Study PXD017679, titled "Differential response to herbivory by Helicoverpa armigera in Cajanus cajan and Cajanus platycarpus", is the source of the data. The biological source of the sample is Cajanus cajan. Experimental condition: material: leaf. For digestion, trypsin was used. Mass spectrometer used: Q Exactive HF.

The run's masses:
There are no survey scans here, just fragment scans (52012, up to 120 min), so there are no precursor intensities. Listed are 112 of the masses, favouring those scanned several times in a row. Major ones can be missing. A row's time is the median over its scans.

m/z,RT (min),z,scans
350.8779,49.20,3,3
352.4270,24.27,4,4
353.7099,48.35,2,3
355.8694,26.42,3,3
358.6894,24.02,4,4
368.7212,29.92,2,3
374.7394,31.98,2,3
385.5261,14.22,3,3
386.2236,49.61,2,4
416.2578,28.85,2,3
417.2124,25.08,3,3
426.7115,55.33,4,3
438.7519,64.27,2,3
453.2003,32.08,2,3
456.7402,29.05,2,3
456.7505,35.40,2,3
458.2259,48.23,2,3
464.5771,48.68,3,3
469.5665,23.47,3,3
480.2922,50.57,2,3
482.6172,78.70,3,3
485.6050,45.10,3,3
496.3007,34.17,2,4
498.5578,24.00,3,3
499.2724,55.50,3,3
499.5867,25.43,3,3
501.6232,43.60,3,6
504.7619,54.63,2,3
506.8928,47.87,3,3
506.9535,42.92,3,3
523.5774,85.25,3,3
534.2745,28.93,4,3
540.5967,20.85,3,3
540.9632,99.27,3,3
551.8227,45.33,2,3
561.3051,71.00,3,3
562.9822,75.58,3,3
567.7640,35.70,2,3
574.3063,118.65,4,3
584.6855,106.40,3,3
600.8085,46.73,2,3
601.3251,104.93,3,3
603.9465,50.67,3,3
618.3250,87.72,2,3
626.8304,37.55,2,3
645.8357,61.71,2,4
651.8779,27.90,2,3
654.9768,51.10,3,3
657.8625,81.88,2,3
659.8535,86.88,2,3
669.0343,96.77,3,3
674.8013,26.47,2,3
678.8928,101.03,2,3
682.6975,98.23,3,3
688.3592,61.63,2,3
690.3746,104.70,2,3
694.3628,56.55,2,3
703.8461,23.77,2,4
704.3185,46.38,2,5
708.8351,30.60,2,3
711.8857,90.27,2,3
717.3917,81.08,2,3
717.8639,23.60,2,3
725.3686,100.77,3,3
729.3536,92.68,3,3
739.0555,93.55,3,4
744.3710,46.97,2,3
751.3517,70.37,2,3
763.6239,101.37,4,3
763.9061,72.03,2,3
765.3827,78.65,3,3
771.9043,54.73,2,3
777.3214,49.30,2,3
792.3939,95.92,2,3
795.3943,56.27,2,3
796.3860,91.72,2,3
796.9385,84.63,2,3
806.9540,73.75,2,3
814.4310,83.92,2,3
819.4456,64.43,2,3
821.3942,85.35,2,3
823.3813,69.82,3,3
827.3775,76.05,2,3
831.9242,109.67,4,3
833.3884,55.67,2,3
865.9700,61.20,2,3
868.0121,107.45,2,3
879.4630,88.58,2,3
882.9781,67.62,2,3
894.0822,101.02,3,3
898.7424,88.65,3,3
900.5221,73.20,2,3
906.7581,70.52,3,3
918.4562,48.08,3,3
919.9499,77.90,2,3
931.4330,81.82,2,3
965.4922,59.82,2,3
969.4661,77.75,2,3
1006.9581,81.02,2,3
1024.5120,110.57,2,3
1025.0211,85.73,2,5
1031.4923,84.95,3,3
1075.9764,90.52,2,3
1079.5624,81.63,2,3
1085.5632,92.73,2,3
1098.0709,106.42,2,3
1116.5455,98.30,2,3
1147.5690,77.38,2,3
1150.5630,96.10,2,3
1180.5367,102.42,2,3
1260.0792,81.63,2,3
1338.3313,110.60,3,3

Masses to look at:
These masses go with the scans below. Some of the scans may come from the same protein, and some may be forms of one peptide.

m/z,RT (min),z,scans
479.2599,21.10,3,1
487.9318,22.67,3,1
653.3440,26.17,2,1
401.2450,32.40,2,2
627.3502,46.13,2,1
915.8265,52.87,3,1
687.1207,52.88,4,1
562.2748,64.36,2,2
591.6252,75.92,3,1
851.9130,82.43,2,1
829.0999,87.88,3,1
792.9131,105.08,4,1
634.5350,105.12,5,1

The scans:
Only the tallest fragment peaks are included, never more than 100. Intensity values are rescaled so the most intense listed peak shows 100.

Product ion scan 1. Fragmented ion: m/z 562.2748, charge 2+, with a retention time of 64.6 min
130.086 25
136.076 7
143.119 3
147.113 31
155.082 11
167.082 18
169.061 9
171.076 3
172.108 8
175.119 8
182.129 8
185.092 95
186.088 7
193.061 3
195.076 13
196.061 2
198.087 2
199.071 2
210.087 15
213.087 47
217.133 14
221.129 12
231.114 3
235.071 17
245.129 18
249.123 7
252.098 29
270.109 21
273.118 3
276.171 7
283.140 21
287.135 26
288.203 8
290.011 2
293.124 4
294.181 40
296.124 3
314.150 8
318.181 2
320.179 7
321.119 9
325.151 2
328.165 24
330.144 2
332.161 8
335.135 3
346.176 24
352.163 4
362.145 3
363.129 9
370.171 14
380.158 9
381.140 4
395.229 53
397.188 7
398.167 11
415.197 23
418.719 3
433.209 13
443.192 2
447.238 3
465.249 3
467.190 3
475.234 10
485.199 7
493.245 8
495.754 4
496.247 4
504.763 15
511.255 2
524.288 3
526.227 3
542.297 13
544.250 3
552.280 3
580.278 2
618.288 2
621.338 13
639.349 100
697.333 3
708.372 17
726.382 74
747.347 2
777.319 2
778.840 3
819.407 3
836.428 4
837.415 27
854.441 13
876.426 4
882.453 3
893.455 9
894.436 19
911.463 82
Best candidate: DPGQSPFTFK [almost certain, 99%]
Protein: peptidylprolyl isomerase (KK1_017613, A0A151T7L8)
Peak annotations: y(1)-NH3 = 130.086, y(1) = 147.113, int. PG = 155.082, a(2) = 185.092, int. GQ = 186.088, b(2)-H2O = 195.076, b(2) = 213.087, int. PF-CO = 217.133, int. FT-CO = 221.129, int. FT-H2O = 231.114, int. PF = 245.129, int. FT = 249.123, b(3)-H2O = 252.098, b(3) = 270.109, int. GQS = 273.118, y(2)-H2O = 276.171, int. PGQ = 283.140, y(2) = 294.181, int. SPF-H2O = 314.150, y(5)^2+ = 320.179, int. PFT-H2O = 328.165, int. SPF = 332.161, int. PFT = 346.176, a(4) = 370.171, b(4)-H2O = 380.158, b(4)-NH3 = 381.140, y(3) = 395.229, b(4) = 398.167, y(7)-H2O^2+ = 418.719, int. SPFT = 433.209, b(5)-H2O = 467.190, b(5) = 485.199, int. PFTF = 493.245, y(9)-H2O^2+ = 495.754, y(9)-NH3^2+ = 496.247, y(9)^2+ = 504.763, y(4)-H2O = 524.288, y(4) = 542.297, y(5)-H2O = 621.338, y(5) = 639.349, y(6)-H2O = 708.372, y(6) = 726.382, y(7)-H2O = 836.428, y(7)-NH3 = 837.415, y(7) = 854.441, y(8)-H2O = 893.455, y(8)-NH3 = 894.436, y(8) = 911.463

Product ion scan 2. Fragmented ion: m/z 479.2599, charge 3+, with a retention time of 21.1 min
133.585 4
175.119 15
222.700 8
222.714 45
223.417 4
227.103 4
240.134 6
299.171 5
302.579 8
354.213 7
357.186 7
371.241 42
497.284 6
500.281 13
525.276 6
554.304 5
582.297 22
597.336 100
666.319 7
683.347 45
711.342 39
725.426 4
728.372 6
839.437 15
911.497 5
Best candidate: REAPAGEKPEPVR [almost certain, 99%]
Protein: 40S ribosomal protein S15 (KK1_026033, A0A151SBJ2)
Peak annotations: y(1) = 175.119, int. PE = 227.103, int. APA = 240.134, y(5)^2+ = 299.171, y(3)-NH3 = 354.213, b(3) = 357.186, y(3) = 371.241, a(5) = 497.284, y(4) = 500.281, b(5) = 525.276, a(6) = 554.304, b(6) = 582.297, y(5) = 597.336, a(7) = 683.347, b(7) = 711.342, y(6) = 725.426, b(8) = 839.437, y(8) = 911.497

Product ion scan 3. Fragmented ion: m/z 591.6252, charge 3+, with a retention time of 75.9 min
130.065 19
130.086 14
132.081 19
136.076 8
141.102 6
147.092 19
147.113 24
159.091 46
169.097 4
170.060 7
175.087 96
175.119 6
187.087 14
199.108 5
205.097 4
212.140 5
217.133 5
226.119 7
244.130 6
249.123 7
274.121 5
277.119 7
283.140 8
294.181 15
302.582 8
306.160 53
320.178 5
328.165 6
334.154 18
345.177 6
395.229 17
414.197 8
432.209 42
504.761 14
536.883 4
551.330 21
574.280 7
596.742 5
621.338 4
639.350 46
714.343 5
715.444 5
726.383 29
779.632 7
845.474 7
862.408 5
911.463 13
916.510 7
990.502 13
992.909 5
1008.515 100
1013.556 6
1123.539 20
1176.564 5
Against scan 1, this peptide measures about 649.32 Da heavier. Shared peaks include scan 1's y(1), y(2), y(3), y(5), y(5)^2+, y(6), y(8) and y(9)^2+. Shifted by that mass: that scan's b(2) to 862.408 (b(7) here).
Best candidate: FWSTKDPGQSPFTFK [almost certain, 99%]
Protein: peptidylprolyl isomerase (KK1_017613, A0A151T7L8)
Peak annotations: y(1)-NH3 = 130.086, y(1) = 147.113, imm(W) = 159.091, int. KD = 244.130, int. FT = 249.123, int. PGQ = 283.140, y(2) = 294.181, a(2) = 306.160, y(5)^2+ = 320.178, b(2) = 334.154, int. TKD = 345.177, y(3) = 395.229, int. STKD = 432.209, y(9)^2+ = 504.761, y(5)-H2O = 621.338, y(5) = 639.350, y(6) = 726.383, b(7) = 862.408, y(8) = 911.463, y(9)-H2O = 990.502, y(9) = 1008.515, y(10) = 1123.539

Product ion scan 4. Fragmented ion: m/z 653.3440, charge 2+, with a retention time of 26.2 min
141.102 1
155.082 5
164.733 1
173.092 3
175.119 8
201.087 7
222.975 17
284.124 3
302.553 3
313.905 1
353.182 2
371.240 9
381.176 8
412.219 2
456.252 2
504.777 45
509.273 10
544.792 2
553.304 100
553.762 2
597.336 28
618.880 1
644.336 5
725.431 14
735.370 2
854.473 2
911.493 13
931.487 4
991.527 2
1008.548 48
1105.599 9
Best candidate: EAPPGEKPEPVR [almost certain, 99%]
Protein: a variant or close relative of 40S ribosomal protein S15 (KK1_026033, A0A151SBJ2)
Peak annotations: int. PG = 155.082, a(2) = 173.092, y(1) = 175.119, b(2) = 201.087, int. PGE = 284.124, y(3) = 371.240, int. PPGE = 381.176, int. PGEK = 412.219, y(8)^2+ = 456.252, y(9)^2+ = 504.777, int. PPGEK = 509.273, y(10)-NH3^2+ = 544.792, y(10)^2+ = 553.304, y(5) = 597.336, p-H2O^2+ = 644.336, y(6) = 725.431, y(7) = 854.473, y(8) = 911.493, y(9)-NH3 = 991.527, y(9) = 1008.548, y(10) = 1105.599

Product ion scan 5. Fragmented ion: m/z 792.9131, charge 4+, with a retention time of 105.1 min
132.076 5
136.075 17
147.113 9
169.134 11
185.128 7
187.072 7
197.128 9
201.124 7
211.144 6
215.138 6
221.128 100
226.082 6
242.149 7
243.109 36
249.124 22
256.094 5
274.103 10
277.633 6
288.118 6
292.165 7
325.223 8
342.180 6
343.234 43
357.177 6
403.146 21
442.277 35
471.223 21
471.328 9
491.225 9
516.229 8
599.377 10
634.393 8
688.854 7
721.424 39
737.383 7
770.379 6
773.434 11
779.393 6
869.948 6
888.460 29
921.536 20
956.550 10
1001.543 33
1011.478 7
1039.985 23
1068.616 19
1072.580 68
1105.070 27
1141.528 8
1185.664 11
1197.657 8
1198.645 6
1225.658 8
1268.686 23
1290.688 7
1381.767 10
Best candidate: TFNQVEIKPEMIGHYLAEFSISYKPVK [almost certain, 99%]
Protein: 40S ribosomal protein S15 (KK1_026033, A0A151SBJ2)
Peak annotations: imm(Y) = 136.075, y(1) = 147.113, int. PV-CO = 169.134, int. LA = 185.128, int. PV = 197.128, int. SI = 201.124, a(2) = 221.128, int. NQ = 243.109, b(2) = 249.124, int. YK = 292.165, y(3)-H2O = 325.223, int. NQV = 342.180, y(3) = 343.234, int. QVE = 357.177, int. PEMI = 471.223, y(4) = 471.328, b(4) = 491.225, y(5) = 634.393, y(6) = 721.424, y(8) = 921.536, y(9) = 1068.616, y(19)^2+ = 1105.070, y(10) = 1197.657, y(21)^2+ = 1225.658, y(11) = 1268.686, y(12) = 1381.767

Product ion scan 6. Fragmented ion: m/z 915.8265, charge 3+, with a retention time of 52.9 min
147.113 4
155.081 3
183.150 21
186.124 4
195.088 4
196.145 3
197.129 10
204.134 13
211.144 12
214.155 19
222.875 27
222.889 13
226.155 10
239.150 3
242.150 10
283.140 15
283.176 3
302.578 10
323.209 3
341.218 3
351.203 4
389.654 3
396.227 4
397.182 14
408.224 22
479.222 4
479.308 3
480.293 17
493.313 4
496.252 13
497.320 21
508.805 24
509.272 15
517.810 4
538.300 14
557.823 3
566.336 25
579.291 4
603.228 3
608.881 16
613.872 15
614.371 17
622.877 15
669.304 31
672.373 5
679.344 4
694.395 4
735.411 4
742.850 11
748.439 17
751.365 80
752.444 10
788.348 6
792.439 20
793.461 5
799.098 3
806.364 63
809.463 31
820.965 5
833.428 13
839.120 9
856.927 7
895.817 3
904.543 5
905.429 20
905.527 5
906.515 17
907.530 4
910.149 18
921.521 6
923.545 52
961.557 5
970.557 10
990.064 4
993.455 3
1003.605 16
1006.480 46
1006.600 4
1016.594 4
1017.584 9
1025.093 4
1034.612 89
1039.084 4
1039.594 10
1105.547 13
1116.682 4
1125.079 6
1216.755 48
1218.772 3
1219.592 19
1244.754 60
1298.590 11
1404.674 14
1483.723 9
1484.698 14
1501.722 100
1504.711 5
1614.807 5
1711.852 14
Best candidate: no confident match

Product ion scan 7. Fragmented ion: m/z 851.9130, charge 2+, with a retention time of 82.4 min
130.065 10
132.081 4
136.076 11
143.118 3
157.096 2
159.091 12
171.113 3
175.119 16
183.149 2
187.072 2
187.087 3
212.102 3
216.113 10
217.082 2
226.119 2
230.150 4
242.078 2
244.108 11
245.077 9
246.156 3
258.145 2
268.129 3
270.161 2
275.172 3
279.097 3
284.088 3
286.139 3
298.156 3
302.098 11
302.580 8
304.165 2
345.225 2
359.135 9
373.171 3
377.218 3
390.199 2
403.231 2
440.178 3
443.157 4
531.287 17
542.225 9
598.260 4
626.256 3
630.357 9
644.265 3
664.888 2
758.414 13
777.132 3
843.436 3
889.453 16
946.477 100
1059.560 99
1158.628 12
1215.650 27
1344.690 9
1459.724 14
Best candidate: GWDEGVIGMQVGEVAR [almost certain, 99%]
Protein: peptidylprolyl isomerase (KK1_017613, A0A151T7L8)
Peak annotations: int. IG-CO = 143.118, int. GV = 157.096, imm(W) = 159.091, int. IG = 171.113, y(1) = 175.119, int. EG = 187.072, a(2) = 216.113, int. DE-CO = 217.082, b(2) = 244.108, int. DE = 245.077, y(2) = 246.156, int. EGV-H2O = 268.129, int. DEG-H2O = 284.088, int. EGV = 286.139, int. DEG = 302.098, y(3) = 345.225, b(3) = 359.135, y(5) = 531.287, b(6)-H2O = 626.256, y(6) = 630.357, b(6) = 644.265, y(7) = 758.414, y(8) = 889.453, y(9) = 946.477, y(10) = 1059.560, y(11) = 1158.628, y(12) = 1215.650, y(13) = 1344.690, y(14) = 1459.724

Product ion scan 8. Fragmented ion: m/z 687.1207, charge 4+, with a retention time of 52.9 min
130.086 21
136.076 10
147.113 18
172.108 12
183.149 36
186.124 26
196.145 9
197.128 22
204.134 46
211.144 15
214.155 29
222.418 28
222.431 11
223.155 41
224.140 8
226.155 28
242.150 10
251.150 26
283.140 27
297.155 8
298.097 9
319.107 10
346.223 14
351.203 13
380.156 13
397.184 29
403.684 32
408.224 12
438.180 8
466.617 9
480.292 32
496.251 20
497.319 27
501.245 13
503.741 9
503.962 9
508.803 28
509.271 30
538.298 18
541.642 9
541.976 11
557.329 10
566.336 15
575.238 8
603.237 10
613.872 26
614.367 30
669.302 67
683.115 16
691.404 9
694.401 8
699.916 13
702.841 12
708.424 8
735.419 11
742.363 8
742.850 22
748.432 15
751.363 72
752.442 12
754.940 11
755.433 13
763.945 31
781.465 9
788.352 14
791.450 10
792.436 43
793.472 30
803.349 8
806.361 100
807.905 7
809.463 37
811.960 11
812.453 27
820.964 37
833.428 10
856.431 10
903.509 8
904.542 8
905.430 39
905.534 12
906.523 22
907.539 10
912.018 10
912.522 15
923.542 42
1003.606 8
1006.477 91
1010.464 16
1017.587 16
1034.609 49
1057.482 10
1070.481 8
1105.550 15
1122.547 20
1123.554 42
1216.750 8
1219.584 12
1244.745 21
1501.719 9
Best candidate: unassigned

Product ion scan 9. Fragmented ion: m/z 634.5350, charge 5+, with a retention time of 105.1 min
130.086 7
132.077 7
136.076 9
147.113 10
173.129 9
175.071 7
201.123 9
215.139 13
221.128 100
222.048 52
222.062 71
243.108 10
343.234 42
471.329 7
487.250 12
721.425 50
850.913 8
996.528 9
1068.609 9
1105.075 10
The same neutral mass as scan 5, in a different charge state and at about the same time. The peaks in common include scan 5's y(1), y(3), y(4), y(6), y(9) and y(19)^2+.
Best candidate: TFNQVEIKPEMIGHYLAEFSISYKPVK [about even, 60%]
Protein: 40S ribosomal protein S15 (KK1_026033, A0A151SBJ2), if the peptide is right
Peak annotations: y(1)-NH3 = 130.086, imm(Y) = 136.076, y(1) = 147.113, int. SI-CO = 173.129, int. SI = 201.123, a(2) = 221.128, int. NQ = 243.108, y(3) = 343.234, y(4) = 471.329, y(6) = 721.425, y(9) = 1068.609, y(19)^2+ = 1105.075

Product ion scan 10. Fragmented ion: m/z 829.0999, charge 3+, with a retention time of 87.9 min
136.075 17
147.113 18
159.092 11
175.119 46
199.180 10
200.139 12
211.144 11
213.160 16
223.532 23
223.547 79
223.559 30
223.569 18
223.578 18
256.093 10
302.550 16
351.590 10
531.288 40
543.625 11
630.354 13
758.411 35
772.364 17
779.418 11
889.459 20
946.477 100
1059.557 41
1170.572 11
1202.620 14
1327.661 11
Against scan 7, this peptide measures about 782.47 Da heavier. Shared peaks include that scan's y(1), y(5), y(6), y(7), y(8), y(9) and y(10).
Best candidate: IGQGSVIKGWDEGVIGMQVGEVAR [highly likely, 90%]
Protein: peptidylprolyl isomerase (KK1_017613, A0A151T7L8)
Peak annotations: imm(W) = 159.092, y(1) = 175.119, int. VI = 213.160, y(5) = 531.288, y(6) = 630.354, y(7) = 758.411, y(8) = 889.459, y(9) = 946.477, y(10) = 1059.557, b(13) = 1327.661

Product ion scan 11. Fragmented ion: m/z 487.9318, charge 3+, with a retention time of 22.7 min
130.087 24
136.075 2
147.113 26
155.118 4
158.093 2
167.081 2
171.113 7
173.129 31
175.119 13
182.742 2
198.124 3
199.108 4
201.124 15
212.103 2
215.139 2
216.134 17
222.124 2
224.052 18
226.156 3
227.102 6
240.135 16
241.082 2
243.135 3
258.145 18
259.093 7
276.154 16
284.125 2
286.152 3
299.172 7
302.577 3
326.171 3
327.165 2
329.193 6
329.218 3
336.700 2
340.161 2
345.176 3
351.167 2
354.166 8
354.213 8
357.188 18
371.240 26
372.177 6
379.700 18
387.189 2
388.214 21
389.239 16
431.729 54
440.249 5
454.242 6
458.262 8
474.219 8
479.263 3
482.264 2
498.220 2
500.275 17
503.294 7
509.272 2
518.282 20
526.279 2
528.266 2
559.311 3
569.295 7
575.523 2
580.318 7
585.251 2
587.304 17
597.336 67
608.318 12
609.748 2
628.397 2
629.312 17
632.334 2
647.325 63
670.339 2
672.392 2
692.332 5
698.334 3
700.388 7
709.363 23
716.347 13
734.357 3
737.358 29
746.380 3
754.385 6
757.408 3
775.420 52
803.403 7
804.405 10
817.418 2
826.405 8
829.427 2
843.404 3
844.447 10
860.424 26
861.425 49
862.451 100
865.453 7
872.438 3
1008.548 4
Against scan 4, the neutral mass is about 156.10 Da heavier. The peaks in common include that scan's y(1), y(3), y(5) and y(9). Shifted by that mass: scan 4's b(2) to 357.188 (b(3) here).
Best candidate: REAPPGEKPEPVR [almost certain, 99%]
Protein: a variant or close relative of 40S ribosomal protein S15 (KK1_026033, A0A151SBJ2)
Peak annotations: y(1)-NH3 = 158.093, y(1) = 175.119, b(5)^2+ = 276.154, int. PGE = 284.125, b(2) = 286.152, y(5)^2+ = 299.172, int. EPV = 326.171, a(3) = 329.193, b(3)-NH3 = 340.161, y(3)-NH3 = 354.213, b(3) = 357.188, y(3) = 371.240, b(4) = 454.242, int. PPGEK = 509.272, a(6) = 580.318, y(5) = 597.336, b(6) = 608.318, a(7) = 709.363, b(7) = 737.358, b(8) = 865.453, y(9) = 1008.548
Likely also present: LSKEEIEK (2+, m/z 488.27): y(1) = 147.113, b(2) = 201.124, b(3) = 329.218, y(3) = 389.239, b(4) = 458.262, y(4) = 518.282, b(5) = 587.304, y(5) = 647.325, b(6) = 700.388, y(6) = 775.420, b(7) = 829.427, y(7) = 862.451

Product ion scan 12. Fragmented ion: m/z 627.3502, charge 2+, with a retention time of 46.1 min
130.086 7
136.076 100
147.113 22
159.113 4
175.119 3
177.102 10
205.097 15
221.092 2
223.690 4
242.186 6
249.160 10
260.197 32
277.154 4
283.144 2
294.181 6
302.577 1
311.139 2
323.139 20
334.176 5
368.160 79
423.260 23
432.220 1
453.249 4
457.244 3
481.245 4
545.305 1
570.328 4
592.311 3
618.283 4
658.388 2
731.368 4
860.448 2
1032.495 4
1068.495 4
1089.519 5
Best candidate: none found
Several fragments fit a peptide of similar m/z: YGGDSDLQLER (2+, m/z 626.79): y(1) = 175.119, b(2) = 221.092, y(4) = 545.305, y(5) = 658.388, y(7) = 860.448, y(9) = 1032.495, y(10) = 1089.519

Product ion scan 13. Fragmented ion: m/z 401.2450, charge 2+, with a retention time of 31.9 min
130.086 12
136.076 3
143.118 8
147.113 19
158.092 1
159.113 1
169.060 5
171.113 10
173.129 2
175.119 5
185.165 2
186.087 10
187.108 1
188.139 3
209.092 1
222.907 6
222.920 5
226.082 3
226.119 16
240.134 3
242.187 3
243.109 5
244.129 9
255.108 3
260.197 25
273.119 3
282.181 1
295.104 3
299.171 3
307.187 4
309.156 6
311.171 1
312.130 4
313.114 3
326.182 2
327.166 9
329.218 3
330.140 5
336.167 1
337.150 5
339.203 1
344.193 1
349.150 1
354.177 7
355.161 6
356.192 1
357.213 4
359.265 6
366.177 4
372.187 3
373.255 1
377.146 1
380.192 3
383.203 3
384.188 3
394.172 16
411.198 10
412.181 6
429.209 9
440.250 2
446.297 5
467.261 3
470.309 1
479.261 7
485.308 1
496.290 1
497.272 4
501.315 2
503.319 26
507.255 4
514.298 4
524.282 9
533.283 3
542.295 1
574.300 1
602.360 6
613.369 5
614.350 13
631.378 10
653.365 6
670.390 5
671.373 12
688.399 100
Best candidate: IGQGSVIK [almost certain, 99%]
Protein: peptidylprolyl isomerase (KK1_017613, A0A151T7L8)
Peak annotations: y(1)-NH3 = 130.086, a(2) = 143.118, y(1) = 147.113, int. GQ-CO = 158.092, int. SV-CO = 159.113, b(2) = 171.113, int. GQ = 186.087, int. SV = 187.108, int. GSV-H2O = 226.119, y(2)-H2O = 242.187, int. GQG = 243.109, int. GSV = 244.129, int. QGS-H2O = 255.108, y(2) = 260.197, int. QGS = 273.119, b(3) = 299.171, y(6)-H2O^2+ = 307.187, int. GQGS = 330.140, b(4) = 356.192, int. GSVI = 357.213, y(3) = 359.265, int. QGSV = 372.187, y(4) = 446.297, y(5)-H2O = 485.308, y(5) = 503.319, a(6) = 514.298, b(6)-H2O = 524.282, b(6) = 542.295, y(6)-H2O = 613.369, y(6)-NH3 = 614.350, y(6) = 631.378, y(7)-H2O = 670.390, y(7)-NH3 = 671.373, y(7) = 688.399

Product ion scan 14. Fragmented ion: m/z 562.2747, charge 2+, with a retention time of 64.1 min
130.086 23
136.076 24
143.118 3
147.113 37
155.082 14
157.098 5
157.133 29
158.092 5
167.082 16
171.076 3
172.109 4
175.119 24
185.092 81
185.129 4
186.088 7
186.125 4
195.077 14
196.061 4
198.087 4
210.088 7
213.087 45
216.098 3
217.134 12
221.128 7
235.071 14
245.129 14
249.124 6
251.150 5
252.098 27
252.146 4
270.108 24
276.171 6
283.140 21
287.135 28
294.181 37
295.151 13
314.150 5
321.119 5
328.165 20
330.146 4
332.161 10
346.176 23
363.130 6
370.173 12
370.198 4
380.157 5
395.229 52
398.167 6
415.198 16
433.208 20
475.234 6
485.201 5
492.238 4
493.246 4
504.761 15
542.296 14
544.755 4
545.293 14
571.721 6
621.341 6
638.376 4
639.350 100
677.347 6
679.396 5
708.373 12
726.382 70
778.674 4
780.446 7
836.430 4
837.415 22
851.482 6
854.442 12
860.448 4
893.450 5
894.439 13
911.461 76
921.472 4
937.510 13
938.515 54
Same precursor as scan 1. The peaks in common include that scan's y(2), y(3), y(4), y(5), y(6), y(7), y(8) and y(9)^2+.
Best candidate: DPGQSPFTFK [almost certain, 99%]
Protein: peptidylprolyl isomerase (KK1_017613, A0A151T7L8)
Peak annotations: y(1)-NH3 = 130.086, y(1) = 147.113, int. PG = 155.082, int. GQ-CO = 158.092, a(2) = 185.092, int. GQ = 186.088, b(2)-H2O = 195.077, int. QS-H2O = 198.087, b(2) = 213.087, int. QS = 216.098, int. PF-CO = 217.134, int. FT-CO = 221.128, int. PF = 245.129, int. FT = 249.124, b(3)-H2O = 252.098, b(3) = 270.108, y(2)-H2O = 276.171, int. PGQ = 283.140, y(2) = 294.181, int. SPF-H2O = 314.150, int. PFT-H2O = 328.165, int. SPF = 332.161, int. PFT = 346.176, a(4) = 370.173, b(4)-H2O = 380.157, y(3) = 395.229, b(4) = 398.167, int. SPFT = 433.208, b(5) = 485.201, int. PFTF = 493.246, y(9)^2+ = 504.761, y(4) = 542.296, y(5)-H2O = 621.341, y(5) = 639.350, y(6)-H2O = 708.373, y(6) = 726.382, y(7)-H2O = 836.430, y(7)-NH3 = 837.415, y(7) = 854.442, y(8)-H2O = 893.450, y(8)-NH3 = 894.439, y(8) = 911.461

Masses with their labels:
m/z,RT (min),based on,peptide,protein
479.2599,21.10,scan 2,REAPAGEKPEPVR,40S ribosomal protein S15 (A0A151SBJ2)
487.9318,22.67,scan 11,REAPPGEKPEPVR,a variant or close relative of 40S ribosomal protein S15 (A0A151SBJ2)
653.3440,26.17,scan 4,EAPPGEKPEPVR,a variant or close relative of 40S ribosomal protein S15 (A0A151SBJ2)
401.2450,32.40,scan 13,IGQGSVIK,peptidylprolyl isomerase (A0A151T7L8)
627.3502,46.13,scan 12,unknown,-
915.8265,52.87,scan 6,unknown,-
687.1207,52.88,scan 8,unknown,-
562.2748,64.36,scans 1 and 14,DPGQSPFTFK,peptidylprolyl isomerase (A0A151T7L8)
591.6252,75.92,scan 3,FWSTKDPGQSPFTFK,peptidylprolyl isomerase (A0A151T7L8)
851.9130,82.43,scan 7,GWDEGVIGMQVGEVAR,peptidylprolyl isomerase (A0A151T7L8)
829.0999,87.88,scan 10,IGQGSVIKGWDEGVIGMQVGEVAR,peptidylprolyl isomerase (A0A151T7L8)
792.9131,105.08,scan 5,TFNQVEIKPEMIGHYLAEFSISYKPVK,40S ribosomal protein S15 (A0A151SBJ2)
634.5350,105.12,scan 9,TFNQVEIKPEMIGHYLAEFSISYKPVK (uncertain),"40S ribosomal protein S15 (A0A151SBJ2), if the peptide is right"

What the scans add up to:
- Scans 1, 3, 7, 10, 13 and 14: 5 peptides of peptidylprolyl isomerase (KK1_017613, A0A151T7L8). These scans cover residues 39-77 of its 112 residues.
- Scans 2, 4, 5 and 11: 4 peptides of 40S ribosomal protein S15 (KK1_026033, A0A151SBJ2) or of its close relatives. Scan 9 may belong here too.